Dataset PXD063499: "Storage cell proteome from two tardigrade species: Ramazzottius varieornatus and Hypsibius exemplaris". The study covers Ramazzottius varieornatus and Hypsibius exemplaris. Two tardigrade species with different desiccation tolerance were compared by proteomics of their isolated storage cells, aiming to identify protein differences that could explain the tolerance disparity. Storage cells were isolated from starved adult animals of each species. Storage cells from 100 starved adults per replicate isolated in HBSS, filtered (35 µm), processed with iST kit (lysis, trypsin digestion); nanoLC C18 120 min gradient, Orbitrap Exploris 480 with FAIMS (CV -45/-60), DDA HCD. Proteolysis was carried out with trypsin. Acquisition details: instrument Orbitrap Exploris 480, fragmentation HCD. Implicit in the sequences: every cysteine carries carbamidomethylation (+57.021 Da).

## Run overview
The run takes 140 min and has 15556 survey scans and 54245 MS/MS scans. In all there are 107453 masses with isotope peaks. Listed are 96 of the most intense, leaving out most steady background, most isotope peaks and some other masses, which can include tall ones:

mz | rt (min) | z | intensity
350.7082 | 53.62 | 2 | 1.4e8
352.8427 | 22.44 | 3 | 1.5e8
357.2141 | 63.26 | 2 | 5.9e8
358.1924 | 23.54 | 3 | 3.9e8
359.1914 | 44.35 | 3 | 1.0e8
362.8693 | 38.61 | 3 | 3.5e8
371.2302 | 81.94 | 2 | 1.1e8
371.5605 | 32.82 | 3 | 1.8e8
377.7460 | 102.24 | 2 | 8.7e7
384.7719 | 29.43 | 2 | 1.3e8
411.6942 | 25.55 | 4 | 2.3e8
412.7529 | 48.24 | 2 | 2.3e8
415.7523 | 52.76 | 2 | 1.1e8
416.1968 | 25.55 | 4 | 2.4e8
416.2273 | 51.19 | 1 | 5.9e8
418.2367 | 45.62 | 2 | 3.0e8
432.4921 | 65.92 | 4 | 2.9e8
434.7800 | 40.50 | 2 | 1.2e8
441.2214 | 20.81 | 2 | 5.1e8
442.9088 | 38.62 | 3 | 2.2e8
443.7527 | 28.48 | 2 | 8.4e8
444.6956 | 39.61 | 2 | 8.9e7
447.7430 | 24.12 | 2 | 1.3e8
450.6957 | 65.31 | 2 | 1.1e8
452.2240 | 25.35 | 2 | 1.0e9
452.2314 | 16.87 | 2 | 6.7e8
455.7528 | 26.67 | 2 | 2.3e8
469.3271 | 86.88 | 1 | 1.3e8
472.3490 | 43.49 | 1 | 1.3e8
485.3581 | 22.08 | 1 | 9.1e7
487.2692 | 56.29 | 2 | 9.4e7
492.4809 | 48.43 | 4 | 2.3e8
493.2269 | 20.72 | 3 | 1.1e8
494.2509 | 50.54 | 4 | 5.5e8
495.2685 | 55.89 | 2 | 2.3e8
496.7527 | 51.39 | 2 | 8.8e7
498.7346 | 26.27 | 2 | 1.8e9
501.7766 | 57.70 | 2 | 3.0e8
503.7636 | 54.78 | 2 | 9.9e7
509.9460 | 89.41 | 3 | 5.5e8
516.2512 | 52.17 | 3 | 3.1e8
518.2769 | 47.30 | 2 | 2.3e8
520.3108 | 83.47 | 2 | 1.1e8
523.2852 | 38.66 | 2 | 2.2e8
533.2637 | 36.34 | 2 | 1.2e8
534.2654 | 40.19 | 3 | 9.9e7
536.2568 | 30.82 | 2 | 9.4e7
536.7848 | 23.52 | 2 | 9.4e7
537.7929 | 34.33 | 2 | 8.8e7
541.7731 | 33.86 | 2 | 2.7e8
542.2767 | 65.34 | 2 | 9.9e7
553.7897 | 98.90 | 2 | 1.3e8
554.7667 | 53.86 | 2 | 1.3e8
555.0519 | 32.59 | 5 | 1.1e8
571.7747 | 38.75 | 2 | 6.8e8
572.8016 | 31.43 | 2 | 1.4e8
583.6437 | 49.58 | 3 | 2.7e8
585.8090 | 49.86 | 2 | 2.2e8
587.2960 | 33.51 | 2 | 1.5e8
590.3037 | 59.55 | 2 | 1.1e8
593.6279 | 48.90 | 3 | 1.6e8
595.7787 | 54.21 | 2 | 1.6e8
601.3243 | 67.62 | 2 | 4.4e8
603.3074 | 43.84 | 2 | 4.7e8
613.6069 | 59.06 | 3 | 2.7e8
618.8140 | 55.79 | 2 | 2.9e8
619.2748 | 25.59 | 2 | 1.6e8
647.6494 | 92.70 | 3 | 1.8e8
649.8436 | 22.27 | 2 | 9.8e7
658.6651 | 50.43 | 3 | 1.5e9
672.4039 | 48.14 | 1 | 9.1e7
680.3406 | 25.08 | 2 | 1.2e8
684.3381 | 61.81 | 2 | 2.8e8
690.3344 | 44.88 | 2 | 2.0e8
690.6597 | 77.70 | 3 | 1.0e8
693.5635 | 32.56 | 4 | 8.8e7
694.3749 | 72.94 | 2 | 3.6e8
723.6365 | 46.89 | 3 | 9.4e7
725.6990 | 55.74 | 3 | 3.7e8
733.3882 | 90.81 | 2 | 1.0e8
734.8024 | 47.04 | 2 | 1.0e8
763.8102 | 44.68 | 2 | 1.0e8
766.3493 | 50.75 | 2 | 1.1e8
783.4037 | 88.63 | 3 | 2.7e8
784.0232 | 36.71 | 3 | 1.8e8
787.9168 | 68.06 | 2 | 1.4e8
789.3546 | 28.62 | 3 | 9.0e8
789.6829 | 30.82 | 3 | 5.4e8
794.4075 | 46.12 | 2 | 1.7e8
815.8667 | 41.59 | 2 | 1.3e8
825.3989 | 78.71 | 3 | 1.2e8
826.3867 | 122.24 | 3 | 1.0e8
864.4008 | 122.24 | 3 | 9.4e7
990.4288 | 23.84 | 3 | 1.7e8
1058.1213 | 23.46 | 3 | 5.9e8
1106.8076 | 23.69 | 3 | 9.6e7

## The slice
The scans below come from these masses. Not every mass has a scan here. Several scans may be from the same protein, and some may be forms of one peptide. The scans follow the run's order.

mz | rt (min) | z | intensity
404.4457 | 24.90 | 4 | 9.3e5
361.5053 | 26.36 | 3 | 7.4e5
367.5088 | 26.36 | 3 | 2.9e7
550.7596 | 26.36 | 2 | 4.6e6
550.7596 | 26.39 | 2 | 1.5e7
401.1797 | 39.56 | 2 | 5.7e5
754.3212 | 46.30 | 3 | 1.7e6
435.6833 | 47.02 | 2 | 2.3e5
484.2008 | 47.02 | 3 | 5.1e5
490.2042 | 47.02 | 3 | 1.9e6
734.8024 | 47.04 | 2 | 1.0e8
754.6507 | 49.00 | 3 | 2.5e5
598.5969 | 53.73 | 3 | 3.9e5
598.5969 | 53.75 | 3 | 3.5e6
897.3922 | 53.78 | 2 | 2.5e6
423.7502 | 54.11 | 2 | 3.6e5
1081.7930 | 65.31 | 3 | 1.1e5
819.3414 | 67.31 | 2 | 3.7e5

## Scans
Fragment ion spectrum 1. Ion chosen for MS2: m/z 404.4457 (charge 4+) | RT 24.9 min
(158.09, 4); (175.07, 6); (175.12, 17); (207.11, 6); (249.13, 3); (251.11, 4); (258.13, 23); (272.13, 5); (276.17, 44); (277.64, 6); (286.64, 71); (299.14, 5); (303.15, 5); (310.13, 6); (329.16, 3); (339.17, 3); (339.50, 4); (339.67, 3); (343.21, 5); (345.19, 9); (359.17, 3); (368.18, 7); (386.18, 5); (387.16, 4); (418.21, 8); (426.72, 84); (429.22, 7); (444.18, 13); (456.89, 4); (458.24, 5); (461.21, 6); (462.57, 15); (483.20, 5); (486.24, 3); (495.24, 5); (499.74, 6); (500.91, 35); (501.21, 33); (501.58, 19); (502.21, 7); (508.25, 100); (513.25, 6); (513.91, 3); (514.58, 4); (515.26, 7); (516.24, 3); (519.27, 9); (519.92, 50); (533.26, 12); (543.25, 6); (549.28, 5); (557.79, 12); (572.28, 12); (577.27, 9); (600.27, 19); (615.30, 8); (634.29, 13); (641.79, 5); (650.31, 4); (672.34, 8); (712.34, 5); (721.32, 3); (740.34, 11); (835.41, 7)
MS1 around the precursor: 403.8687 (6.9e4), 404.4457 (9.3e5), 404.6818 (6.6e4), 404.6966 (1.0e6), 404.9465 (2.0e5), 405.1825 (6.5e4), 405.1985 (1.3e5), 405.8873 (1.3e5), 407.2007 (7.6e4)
Ranked matches:
1. GGDRDVYYRQETR, probability 0.99
Source protein: Uncharacterized protein (RvY_12594-1, A0A1D1VK14)
Labelled peaks: y1 = 175.12; y2 = 276.17; y4 = 533.26; y5++ = 345.19; y6++ = 426.72; y7++ = 508.25; y7+++ = 339.17; y8++ = 557.79; y9++ = 615.30; y10+++ = 462.57; y11+++ = 500.91; y12+++ = 519.92; b4 = 386.18; b5++ = 251.11; b6 = 600.27; y1-NH3 = 158.09; y4-H2O = 515.26; y4-NH3 = 516.24; y4-H2O++ = 258.13; y5-NH3 = 672.34; y6-NH3 = 835.41; y6-NH3++ = 418.21; y7-NH3++ = 499.74; y8-NH3++ = 549.28; b5-H2O = 483.20; a6 = 572.28; internal-DR = 272.13; internal-GDR = 329.16; internal-DRD = 387.16; internal-GDRD = 444.18; internal-YRQE = 577.27; y7+++ iso1 = 339.50

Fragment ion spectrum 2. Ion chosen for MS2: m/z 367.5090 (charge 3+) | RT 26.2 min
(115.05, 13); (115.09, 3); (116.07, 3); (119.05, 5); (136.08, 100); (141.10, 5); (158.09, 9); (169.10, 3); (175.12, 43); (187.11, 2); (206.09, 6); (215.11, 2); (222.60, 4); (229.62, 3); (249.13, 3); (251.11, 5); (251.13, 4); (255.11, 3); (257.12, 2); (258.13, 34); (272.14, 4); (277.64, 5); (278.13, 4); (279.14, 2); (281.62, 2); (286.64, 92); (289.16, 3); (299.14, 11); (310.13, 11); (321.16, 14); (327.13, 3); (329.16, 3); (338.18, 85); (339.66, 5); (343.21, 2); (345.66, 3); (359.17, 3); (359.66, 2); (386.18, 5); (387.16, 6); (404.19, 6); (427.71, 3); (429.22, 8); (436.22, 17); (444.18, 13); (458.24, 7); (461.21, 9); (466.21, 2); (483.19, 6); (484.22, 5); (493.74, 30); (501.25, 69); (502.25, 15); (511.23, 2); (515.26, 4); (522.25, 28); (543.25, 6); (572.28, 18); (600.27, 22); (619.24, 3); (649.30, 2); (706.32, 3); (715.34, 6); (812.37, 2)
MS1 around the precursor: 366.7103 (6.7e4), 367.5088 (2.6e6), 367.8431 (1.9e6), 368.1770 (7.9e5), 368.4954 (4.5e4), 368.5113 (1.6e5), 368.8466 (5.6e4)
Compared with scan 1, this peptide measures about 514.25 Da lighter. The peaks in common include that scan's b4, b5++, b6 and y1. Shifted by that mass, divided by the ion's charge: scan 1's y7++ to 251.13 (y3++ here).
Ranked matches:
1. GGDRDVYYR, probability 0.99
Source protein: Uncharacterized protein (RvY_12594-1, A0A1D1VK14)
Labelled peaks: y1 = 175.12; y2 = 338.18; y3++ = 251.13; y5 = 715.34; y6++ = 436.22; y7++ = 493.74; y8++ = 522.25; b2 = 115.05; b4 = 386.18; b5++ = 251.11; b6 = 600.27; y1-NH3 = 158.09; y2-NH3 = 321.16; y3-NH3 = 484.22; y6-NH3++ = 427.71; a6 = 572.28; internal-DR = 272.14; internal-YY-CO = 299.14; internal-YY = 327.13; internal-GDR = 329.16; internal-DRD = 387.16; internal-GDRD = 444.18; immonium Y = 136.08

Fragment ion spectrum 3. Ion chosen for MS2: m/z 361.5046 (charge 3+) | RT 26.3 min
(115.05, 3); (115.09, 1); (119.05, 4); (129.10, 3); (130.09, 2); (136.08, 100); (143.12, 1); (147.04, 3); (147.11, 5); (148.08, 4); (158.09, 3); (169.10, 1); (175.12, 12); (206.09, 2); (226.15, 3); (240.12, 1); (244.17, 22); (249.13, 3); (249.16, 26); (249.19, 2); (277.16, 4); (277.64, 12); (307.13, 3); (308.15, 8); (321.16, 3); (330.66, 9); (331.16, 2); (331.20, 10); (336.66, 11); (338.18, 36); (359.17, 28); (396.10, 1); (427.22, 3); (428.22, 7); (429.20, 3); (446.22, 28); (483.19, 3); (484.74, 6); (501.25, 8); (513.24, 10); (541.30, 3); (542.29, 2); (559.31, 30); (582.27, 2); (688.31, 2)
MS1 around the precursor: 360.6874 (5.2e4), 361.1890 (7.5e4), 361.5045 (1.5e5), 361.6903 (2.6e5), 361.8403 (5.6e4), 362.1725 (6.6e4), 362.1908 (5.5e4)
Against scan 2, this peptide measures about 18.01 Da lighter. Recurring here: that scan's b2, y1 and y2. Shifted by that mass, divided by the ion's charge: scan 2's b6 to 582.27, y6++ to 427.22, y7++ to 484.74, y8++ to 513.24.
Ranked matches:
1. GGDRD[-18.0106]VYYR, probability 0.80
2. GGD[-18.0106]RDVYYR, probability 0.05
3. other, probability 0.15
The peaks do not settle the modification site.
Source protein: Uncharacterized protein (RvY_12594-1, A0A1D1VK14)
Labelled peaks for the leading candidate: y1 = 175.12; y2 = 338.18; y3 = 501.25; y6++ = 427.22; y7++ = 484.74; y8++ = 513.24; b2 = 115.05; b5 = 483.19; b6 = 582.27; y1-NH3 = 158.09; y2-NH3 = 321.16; immonium Y = 136.08

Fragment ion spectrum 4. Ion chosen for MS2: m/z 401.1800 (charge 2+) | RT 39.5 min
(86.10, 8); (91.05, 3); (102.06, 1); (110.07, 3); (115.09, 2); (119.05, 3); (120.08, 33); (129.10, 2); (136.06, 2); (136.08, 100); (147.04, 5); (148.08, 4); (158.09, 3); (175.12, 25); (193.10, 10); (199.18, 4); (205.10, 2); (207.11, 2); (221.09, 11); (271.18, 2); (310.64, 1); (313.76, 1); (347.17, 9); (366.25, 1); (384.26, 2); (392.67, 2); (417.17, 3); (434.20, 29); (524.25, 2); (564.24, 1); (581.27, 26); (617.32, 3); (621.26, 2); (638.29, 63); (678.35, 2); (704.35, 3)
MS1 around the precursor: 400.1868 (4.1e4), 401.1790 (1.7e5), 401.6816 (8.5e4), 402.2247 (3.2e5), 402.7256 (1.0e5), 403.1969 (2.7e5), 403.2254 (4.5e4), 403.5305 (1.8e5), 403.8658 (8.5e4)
Ranked matches:
1. YGFSGDR, probability 0.95
Source protein: Uncharacterized protein (RvY_12594-1, A0A1D1VK14)
Labelled peaks: y1 = 175.12; y3 = 347.17; y4 = 434.20; y5 = 581.27; y6 = 638.29; b2 = 221.09; y1-NH3 = 158.09; y4-NH3 = 417.17; y5-NH3 = 564.24; y6-NH3 = 621.26; y6-H2O++ = 310.64; a2 = 193.10; precursor-NH3++ = 392.67; internal-GF = 205.10; immonium F = 120.08; immonium Y = 136.08

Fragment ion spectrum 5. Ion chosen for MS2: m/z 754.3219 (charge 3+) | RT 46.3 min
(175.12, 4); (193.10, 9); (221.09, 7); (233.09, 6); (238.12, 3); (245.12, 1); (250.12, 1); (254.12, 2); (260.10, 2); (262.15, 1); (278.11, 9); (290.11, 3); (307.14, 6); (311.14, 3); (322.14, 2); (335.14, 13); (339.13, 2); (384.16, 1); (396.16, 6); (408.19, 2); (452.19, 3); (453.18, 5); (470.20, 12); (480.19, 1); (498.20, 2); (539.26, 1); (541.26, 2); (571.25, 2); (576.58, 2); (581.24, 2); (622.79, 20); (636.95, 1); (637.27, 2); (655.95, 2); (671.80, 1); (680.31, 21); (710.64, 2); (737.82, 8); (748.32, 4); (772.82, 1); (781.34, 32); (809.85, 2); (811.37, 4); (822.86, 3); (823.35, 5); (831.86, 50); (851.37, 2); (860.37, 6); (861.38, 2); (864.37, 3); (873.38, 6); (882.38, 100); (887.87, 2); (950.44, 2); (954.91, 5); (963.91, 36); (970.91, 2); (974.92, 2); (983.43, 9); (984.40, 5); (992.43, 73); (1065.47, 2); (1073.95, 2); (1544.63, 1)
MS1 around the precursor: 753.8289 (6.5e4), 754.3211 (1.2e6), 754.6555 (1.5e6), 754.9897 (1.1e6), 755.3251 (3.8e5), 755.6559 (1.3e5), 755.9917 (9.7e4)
Ranked matches:
1. GGYGYTTSDDYNRGNTNYSR, probability 0.99
Source protein: Uncharacterized protein (RvY_12594-1, A0A1D1VK14)
Labelled peaks: y1 = 175.12; y2 = 262.15; y4 = 539.26; y7 = 811.37; y9++ = 541.26; y10++ = 622.79; y11++ = 680.31; y12++ = 737.82; y13++ = 781.34; y14++ = 831.86; y15++ = 882.38; y16++ = 963.91; y17++ = 992.43; y18++ = 1073.95; b3 = 278.11; b4 = 335.14; b5 = 498.20; y2-NH3 = 245.12; y3-NH3 = 408.19; y8-NH3 = 950.44; y11-NH3++ = 671.80; y13-NH3 = 1544.63; y13-NH3++ = 772.82; y14-H2O++ = 822.86; y14-NH3++ = 823.35; y15-H2O++ = 873.38; y16-H2O++ = 954.91; y17-H2O++ = 983.43; b3-H2O = 260.10; b5-H2O = 480.19; b6-H2O = 581.24; a3 = 250.12; a4 = 307.14; a5 = 470.20; precursor-H2O+++ = 748.32; internal-GY-CO = 193.10; internal-GY = 221.09; internal-GYT = 322.14; internal-YGY = 384.16

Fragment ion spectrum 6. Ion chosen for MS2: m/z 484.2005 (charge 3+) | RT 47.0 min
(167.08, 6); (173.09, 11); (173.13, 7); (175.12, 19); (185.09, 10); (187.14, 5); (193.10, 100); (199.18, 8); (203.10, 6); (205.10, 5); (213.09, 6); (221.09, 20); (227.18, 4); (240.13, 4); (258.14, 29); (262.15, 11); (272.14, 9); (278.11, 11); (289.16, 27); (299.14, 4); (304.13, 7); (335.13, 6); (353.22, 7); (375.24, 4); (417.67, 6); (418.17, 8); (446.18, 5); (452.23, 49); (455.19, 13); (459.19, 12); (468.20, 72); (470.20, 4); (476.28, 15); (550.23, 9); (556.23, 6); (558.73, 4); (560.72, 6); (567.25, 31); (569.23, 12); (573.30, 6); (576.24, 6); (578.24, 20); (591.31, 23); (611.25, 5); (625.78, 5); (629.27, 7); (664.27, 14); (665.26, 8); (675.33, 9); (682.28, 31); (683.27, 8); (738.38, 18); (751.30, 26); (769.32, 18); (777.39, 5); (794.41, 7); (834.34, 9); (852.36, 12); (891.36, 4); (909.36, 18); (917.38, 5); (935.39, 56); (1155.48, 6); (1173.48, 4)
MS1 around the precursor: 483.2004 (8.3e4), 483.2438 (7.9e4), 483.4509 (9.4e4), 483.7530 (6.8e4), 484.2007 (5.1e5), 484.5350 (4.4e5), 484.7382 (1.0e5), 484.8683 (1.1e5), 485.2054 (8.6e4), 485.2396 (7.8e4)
Against scan 5, this peptide measures about 810.36 Da lighter. Recurring here: that scan's b3, b4 and y1. Shifted by that mass, divided by the ion's charge: scan 5's y16++ to 558.73 (y9++ here).
Ranked matches:
1. GGYGYTT[-18.0106]SDDYNR, probability 0.55
2. GGYGYTTS[-18.0106]DDYNR, probability 0.20
3. GGYGYTTSD[-18.0106]DYNR, probability 0.10
The peaks do not settle the modification site.
Source protein: Uncharacterized protein (RvY_12594-1, A0A1D1VK14)
Labelled peaks for the leading candidate: y1 = 175.12; y2 = 289.16; y3 = 452.23; y4 = 567.25; y7 = 852.36; y9++ = 558.73; y10 = 1173.48; y11+++ = 446.18; b3 = 278.11; b4 = 335.13; b7 = 682.28; b8 = 769.32; y2-NH3 = 272.14; y4-NH3 = 550.23; y5-NH3 = 665.26; y7-H2O = 834.34; y7-H2O++ = 417.67; y7-NH3++ = 418.17; y8-H2O = 935.39; y8-H2O++ = 468.20; y10-H2O = 1155.48; y10-H2O++ = 578.24; b7-H2O = 664.27; b8-H2O = 751.30; internal-TT[-18.0106]-H2O = 167.08; internal-TT[-18.0106] = 185.09; internal-GY-CO = 193.10; internal-GY = 221.09

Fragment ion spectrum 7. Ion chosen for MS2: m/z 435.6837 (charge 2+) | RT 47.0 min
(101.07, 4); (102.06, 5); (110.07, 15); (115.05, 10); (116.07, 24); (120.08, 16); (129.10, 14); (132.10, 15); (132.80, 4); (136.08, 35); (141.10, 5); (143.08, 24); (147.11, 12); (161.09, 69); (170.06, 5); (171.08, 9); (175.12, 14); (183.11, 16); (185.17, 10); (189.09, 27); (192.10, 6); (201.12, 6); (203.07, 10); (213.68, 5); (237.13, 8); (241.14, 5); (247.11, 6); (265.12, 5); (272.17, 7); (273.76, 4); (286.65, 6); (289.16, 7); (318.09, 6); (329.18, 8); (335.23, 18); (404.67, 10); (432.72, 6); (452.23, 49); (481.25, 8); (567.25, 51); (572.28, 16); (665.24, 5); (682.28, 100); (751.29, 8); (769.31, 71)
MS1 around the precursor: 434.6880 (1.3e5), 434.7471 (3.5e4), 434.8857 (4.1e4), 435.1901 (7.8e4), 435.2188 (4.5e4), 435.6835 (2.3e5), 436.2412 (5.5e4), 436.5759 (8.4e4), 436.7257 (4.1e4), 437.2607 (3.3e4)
Ranked matches:
1. TSDDYNR, probability 0.99
Source protein: Uncharacterized protein (RvY_12594-1, A0A1D1VK14)
Labelled peaks: y1 = 175.12; y2 = 289.16; y3 = 452.23; y4 = 567.25; y5 = 682.28; y6 = 769.31; b2 = 189.09; y6-H2O = 751.29; b2-H2O = 171.08; a2 = 161.09; internal-SD = 203.07; internal-SDD = 318.09; immonium Y = 136.08

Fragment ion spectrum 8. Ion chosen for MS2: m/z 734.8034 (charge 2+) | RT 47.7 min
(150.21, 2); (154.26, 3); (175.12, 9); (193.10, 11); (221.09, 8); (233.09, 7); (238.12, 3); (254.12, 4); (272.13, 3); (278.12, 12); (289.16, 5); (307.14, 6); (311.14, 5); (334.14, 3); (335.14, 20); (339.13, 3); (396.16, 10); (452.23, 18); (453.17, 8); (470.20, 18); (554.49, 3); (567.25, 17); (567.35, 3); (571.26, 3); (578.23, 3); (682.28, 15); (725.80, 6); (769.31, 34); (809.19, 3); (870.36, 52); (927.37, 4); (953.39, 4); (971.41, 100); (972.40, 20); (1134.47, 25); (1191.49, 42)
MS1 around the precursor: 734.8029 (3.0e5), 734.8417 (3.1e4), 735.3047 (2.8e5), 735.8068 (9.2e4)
Relative to scan 7, this peptide measures about 598.24 Da heavier. The two peak together, so the shorter may have broken off the longer in the ion source. Shared peaks include that scan's y1, y2, y3, y4, y5 and y6.
Ranked matches:
1. GGYGYTTSDDYNR, probability 0.99
Source protein: Uncharacterized protein (RvY_12594-1, A0A1D1VK14)
Labelled peaks: y1 = 175.12; y2 = 289.16; y3 = 452.23; y4 = 567.25; y5 = 682.28; y6 = 769.31; y7 = 870.36; y8 = 971.41; y9 = 1134.47; y10 = 1191.49; b3 = 278.12; b4 = 335.14; y2-NH3 = 272.13; y8-H2O = 953.39; a4 = 307.14; precursor-H2O++ = 725.80; internal-GY-CO = 193.10; internal-GY = 221.09

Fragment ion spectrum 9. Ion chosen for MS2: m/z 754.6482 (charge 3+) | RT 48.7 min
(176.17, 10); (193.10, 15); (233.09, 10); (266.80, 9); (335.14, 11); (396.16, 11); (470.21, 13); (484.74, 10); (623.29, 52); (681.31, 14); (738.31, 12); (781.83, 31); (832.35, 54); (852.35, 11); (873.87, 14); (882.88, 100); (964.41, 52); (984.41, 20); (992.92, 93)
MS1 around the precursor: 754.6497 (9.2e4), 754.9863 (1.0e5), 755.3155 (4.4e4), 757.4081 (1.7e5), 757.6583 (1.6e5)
Ranked matches:
1. GGYGYTTSDDYN[+0.9840]RGNTNYSR, probability 0.30
2. GGYGYTTSDDYNRGNTN[+0.9840]YSR, probability 0.30
3. GGYGYTTSDDYNRGN[+0.9840]TNYSR, probability 0.25
4. other, probability 0.15
The peaks do not settle the modification site.
Source protein: Uncharacterized protein (RvY_12594-1, A0A1D1VK14)
Labelled peaks for the leading candidate: y10++ = 623.29; y12++ = 738.31; y13++ = 781.83; y14++ = 832.35; y15++ = 882.88; y16++ = 964.41; y17++ = 992.92; b4 = 335.14; y15-H2O++ = 873.87; y17-NH3++ = 984.41

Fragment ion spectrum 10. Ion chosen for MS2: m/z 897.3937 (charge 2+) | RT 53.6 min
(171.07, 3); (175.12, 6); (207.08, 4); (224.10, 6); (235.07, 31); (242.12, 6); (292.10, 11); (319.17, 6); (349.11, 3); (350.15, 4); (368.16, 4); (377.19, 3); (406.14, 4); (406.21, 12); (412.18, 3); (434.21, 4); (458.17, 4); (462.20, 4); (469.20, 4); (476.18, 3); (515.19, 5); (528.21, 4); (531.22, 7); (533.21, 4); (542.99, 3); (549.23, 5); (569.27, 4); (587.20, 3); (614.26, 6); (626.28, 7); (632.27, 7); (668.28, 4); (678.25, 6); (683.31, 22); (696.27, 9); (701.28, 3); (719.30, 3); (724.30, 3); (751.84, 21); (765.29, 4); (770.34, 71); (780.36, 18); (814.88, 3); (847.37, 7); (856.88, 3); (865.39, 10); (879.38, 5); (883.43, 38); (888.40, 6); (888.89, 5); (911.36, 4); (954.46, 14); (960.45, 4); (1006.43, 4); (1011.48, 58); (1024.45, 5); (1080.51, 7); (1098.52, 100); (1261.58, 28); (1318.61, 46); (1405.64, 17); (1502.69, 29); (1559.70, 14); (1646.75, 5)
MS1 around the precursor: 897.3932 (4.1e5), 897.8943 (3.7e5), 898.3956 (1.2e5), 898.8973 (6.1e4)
Ranked matches:
1. M[+15.9949]SGPSGYSGAISGGYSGSR, probability 0.99
Source protein: Uncharacterized protein (RvY_12594-1, A0A1D1VK14)
Labelled peaks: y1 = 175.12; y3 = 319.17; y4 = 406.21; y5 = 569.27; y6 = 626.28; y7 = 683.31; y8 = 770.34; y9 = 883.43; y10 = 954.46; y11 = 1011.48; y12 = 1098.52; y13 = 1261.58; y14 = 1318.61; y15 = 1405.64; y16 = 1502.69; y16++ = 751.84; y17 = 1559.70; y17++ = 780.36; y18 = 1646.75; b2 = 235.07; b3 = 292.10; b5 = 476.18; b6 = 533.21; b7 = 696.27; b10 = 911.36; b11 = 1024.45; y12-H2O = 1080.51; y18-H2O++ = 814.88; b2-CH4SO = 171.07; b5-H2O = 458.17; b6-H2O = 515.19; b7-CH4SO = 632.27; b7-H2O = 678.25; b8-CH4SO = 719.30; b8-H2O = 765.29; b11-CH4SO = 960.45; b11-H2O = 1006.43; a2 = 207.08; a7 = 668.28; precursor-CH4SO++ = 865.39; precursor-H2O++ = 888.40; precursor-NH3++ = 888.89; internal-SGP-H2O = 224.10; internal-SGP = 242.12; internal-PSGYSG = 549.23

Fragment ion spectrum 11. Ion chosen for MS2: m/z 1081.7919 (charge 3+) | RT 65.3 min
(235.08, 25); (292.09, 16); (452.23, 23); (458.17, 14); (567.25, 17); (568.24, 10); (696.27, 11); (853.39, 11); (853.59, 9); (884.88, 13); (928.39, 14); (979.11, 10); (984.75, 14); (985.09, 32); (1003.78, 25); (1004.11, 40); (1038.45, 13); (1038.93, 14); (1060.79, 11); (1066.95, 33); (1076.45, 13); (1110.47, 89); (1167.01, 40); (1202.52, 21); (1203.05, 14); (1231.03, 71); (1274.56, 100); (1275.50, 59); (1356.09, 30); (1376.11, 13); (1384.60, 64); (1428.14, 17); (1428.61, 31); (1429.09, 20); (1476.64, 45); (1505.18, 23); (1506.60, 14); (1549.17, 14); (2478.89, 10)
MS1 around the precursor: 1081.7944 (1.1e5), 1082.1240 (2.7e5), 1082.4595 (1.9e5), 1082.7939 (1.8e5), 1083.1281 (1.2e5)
Against scan 10, this peptide measures about 1449.58 Da heavier. The peaks in common include scan 10's b2, b3 and b7. Moved by the same mass, divided by the ion's charge: that scan's y16++ to 1476.64 (y29++ here).
Ranked matches:
1. M[+15.9949]SGPSGYSGAISGGYSGSRGGYGYTTSDDYNR, probability 0.99
Source protein: Uncharacterized protein (RvY_12594-1, A0A1D1VK14)
Labelled peaks: y3 = 452.23; y4 = 567.25; y16++ = 884.88; y17++ = 928.39; y19++ = 1038.45; y20++ = 1066.95; y21++ = 1110.47; y22++ = 1167.01; y23++ = 1202.52; y24++ = 1231.03; y25++ = 1274.56; y26++ = 1356.09; y27++ = 1384.60; y28++ = 1428.14; y29++ = 1476.64; b2 = 235.08; b3 = 292.09; b7 = 696.27; y27-NH3++ = 1376.11; b5-H2O = 458.17

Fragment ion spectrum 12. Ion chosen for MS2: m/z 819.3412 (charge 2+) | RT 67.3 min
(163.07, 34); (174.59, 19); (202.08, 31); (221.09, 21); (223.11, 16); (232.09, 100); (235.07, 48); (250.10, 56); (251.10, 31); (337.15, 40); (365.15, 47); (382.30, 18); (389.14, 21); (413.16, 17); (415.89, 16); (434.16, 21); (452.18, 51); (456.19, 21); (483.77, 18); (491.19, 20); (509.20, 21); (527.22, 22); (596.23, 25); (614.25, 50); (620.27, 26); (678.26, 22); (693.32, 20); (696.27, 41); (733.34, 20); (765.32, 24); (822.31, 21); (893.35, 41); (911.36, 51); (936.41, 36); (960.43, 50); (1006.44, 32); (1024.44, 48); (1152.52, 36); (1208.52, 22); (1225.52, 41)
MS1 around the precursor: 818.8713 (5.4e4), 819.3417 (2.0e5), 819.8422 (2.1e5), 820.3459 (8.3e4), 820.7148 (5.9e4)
Relative to scan 10, this peptide measures about 156.11 Da lighter. The peaks in common include scan 10's b2, b7, b10 and b11. Shifted by that mass: that scan's y3 to 163.07 (y2 here), y4 to 250.10 (y3 here), y7 to 527.22 (y6 here), y8 to 614.25 (y7 here).
Ranked matches:
1. M[+15.9949]SGPSGYSGAISGGYSGS, probability 0.90
Source protein: Uncharacterized protein (RvY_12594-1, A0A1D1VK14)
Labelled peaks: y2 = 163.07; y3 = 250.10; y6 = 527.22; y7 = 614.25; b2 = 235.07; b7 = 696.27; b10 = 911.36; b11 = 1024.44; b14 = 1225.52; y3-H2O = 232.09; y5-H2O = 452.18; y6-H2O = 509.20; y7-H2O = 596.23; b7-H2O = 678.26; b9-H2O = 822.31; b10-H2O = 893.35; b11-H2O = 1006.44; internal-SGG = 202.08; internal-GY = 221.09; internal-YS-CO = 223.11; internal-YS = 251.10; internal-GYSG = 365.15

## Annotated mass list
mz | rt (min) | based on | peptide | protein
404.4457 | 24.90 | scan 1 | GGDRDVYYRQETR | Uncharacterized protein (A0A1D1VK14)
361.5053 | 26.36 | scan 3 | GGDRD[-18.0106]VYYR (site uncertain) | Uncharacterized protein (A0A1D1VK14)
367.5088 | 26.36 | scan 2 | GGDRDVYYR | Uncharacterized protein (A0A1D1VK14)
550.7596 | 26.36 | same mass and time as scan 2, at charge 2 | GGDRDVYYR | Uncharacterized protein (A0A1D1VK14)
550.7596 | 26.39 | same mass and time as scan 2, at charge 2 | GGDRDVYYR | Uncharacterized protein (A0A1D1VK14)
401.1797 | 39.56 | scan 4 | YGFSGDR | Uncharacterized protein (A0A1D1VK14)
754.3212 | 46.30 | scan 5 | GGYGYTTSDDYNRGNTNYSR | Uncharacterized protein (A0A1D1VK14)
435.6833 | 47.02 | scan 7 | TSDDYNR | Uncharacterized protein (A0A1D1VK14)
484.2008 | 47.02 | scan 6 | GGYGYTT[-18.0106]SDDYNR (site uncertain) | Uncharacterized protein (A0A1D1VK14)
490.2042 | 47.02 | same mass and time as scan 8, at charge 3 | GGYGYTTSDDYNR | Uncharacterized protein (A0A1D1VK14)
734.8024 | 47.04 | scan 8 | GGYGYTTSDDYNR | Uncharacterized protein (A0A1D1VK14)
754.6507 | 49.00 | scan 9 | GGYGYTTSDDYN[+0.9840]RGNTNYSR (site uncertain) | Uncharacterized protein (A0A1D1VK14)
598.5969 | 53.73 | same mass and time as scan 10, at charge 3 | M[+15.9949]SGPSGYSGAISGGYSGSR | Uncharacterized protein (A0A1D1VK14)
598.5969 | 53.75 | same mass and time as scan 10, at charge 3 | M[+15.9949]SGPSGYSGAISGGYSGSR | Uncharacterized protein (A0A1D1VK14)
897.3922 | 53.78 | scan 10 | M[+15.9949]SGPSGYSGAISGGYSGSR | Uncharacterized protein (A0A1D1VK14)
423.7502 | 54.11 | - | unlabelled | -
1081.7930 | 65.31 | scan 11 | M[+15.9949]SGPSGYSGAISGGYSGSRGGYGYTTSDDYNR | Uncharacterized protein (A0A1D1VK14)
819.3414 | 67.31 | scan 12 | M[+15.9949]SGPSGYSGAISGGYSGS | Uncharacterized protein (A0A1D1VK14)

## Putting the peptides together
- Scans 1, 2, 3, 4, 5, 6, 7, 8, 9, 10, 11 and 12: 9 peptides of Uncharacterized protein (RvY_12594-1, A0A1D1VK14). These scans cover residues 59-104 and 119-131 of its 286 residues.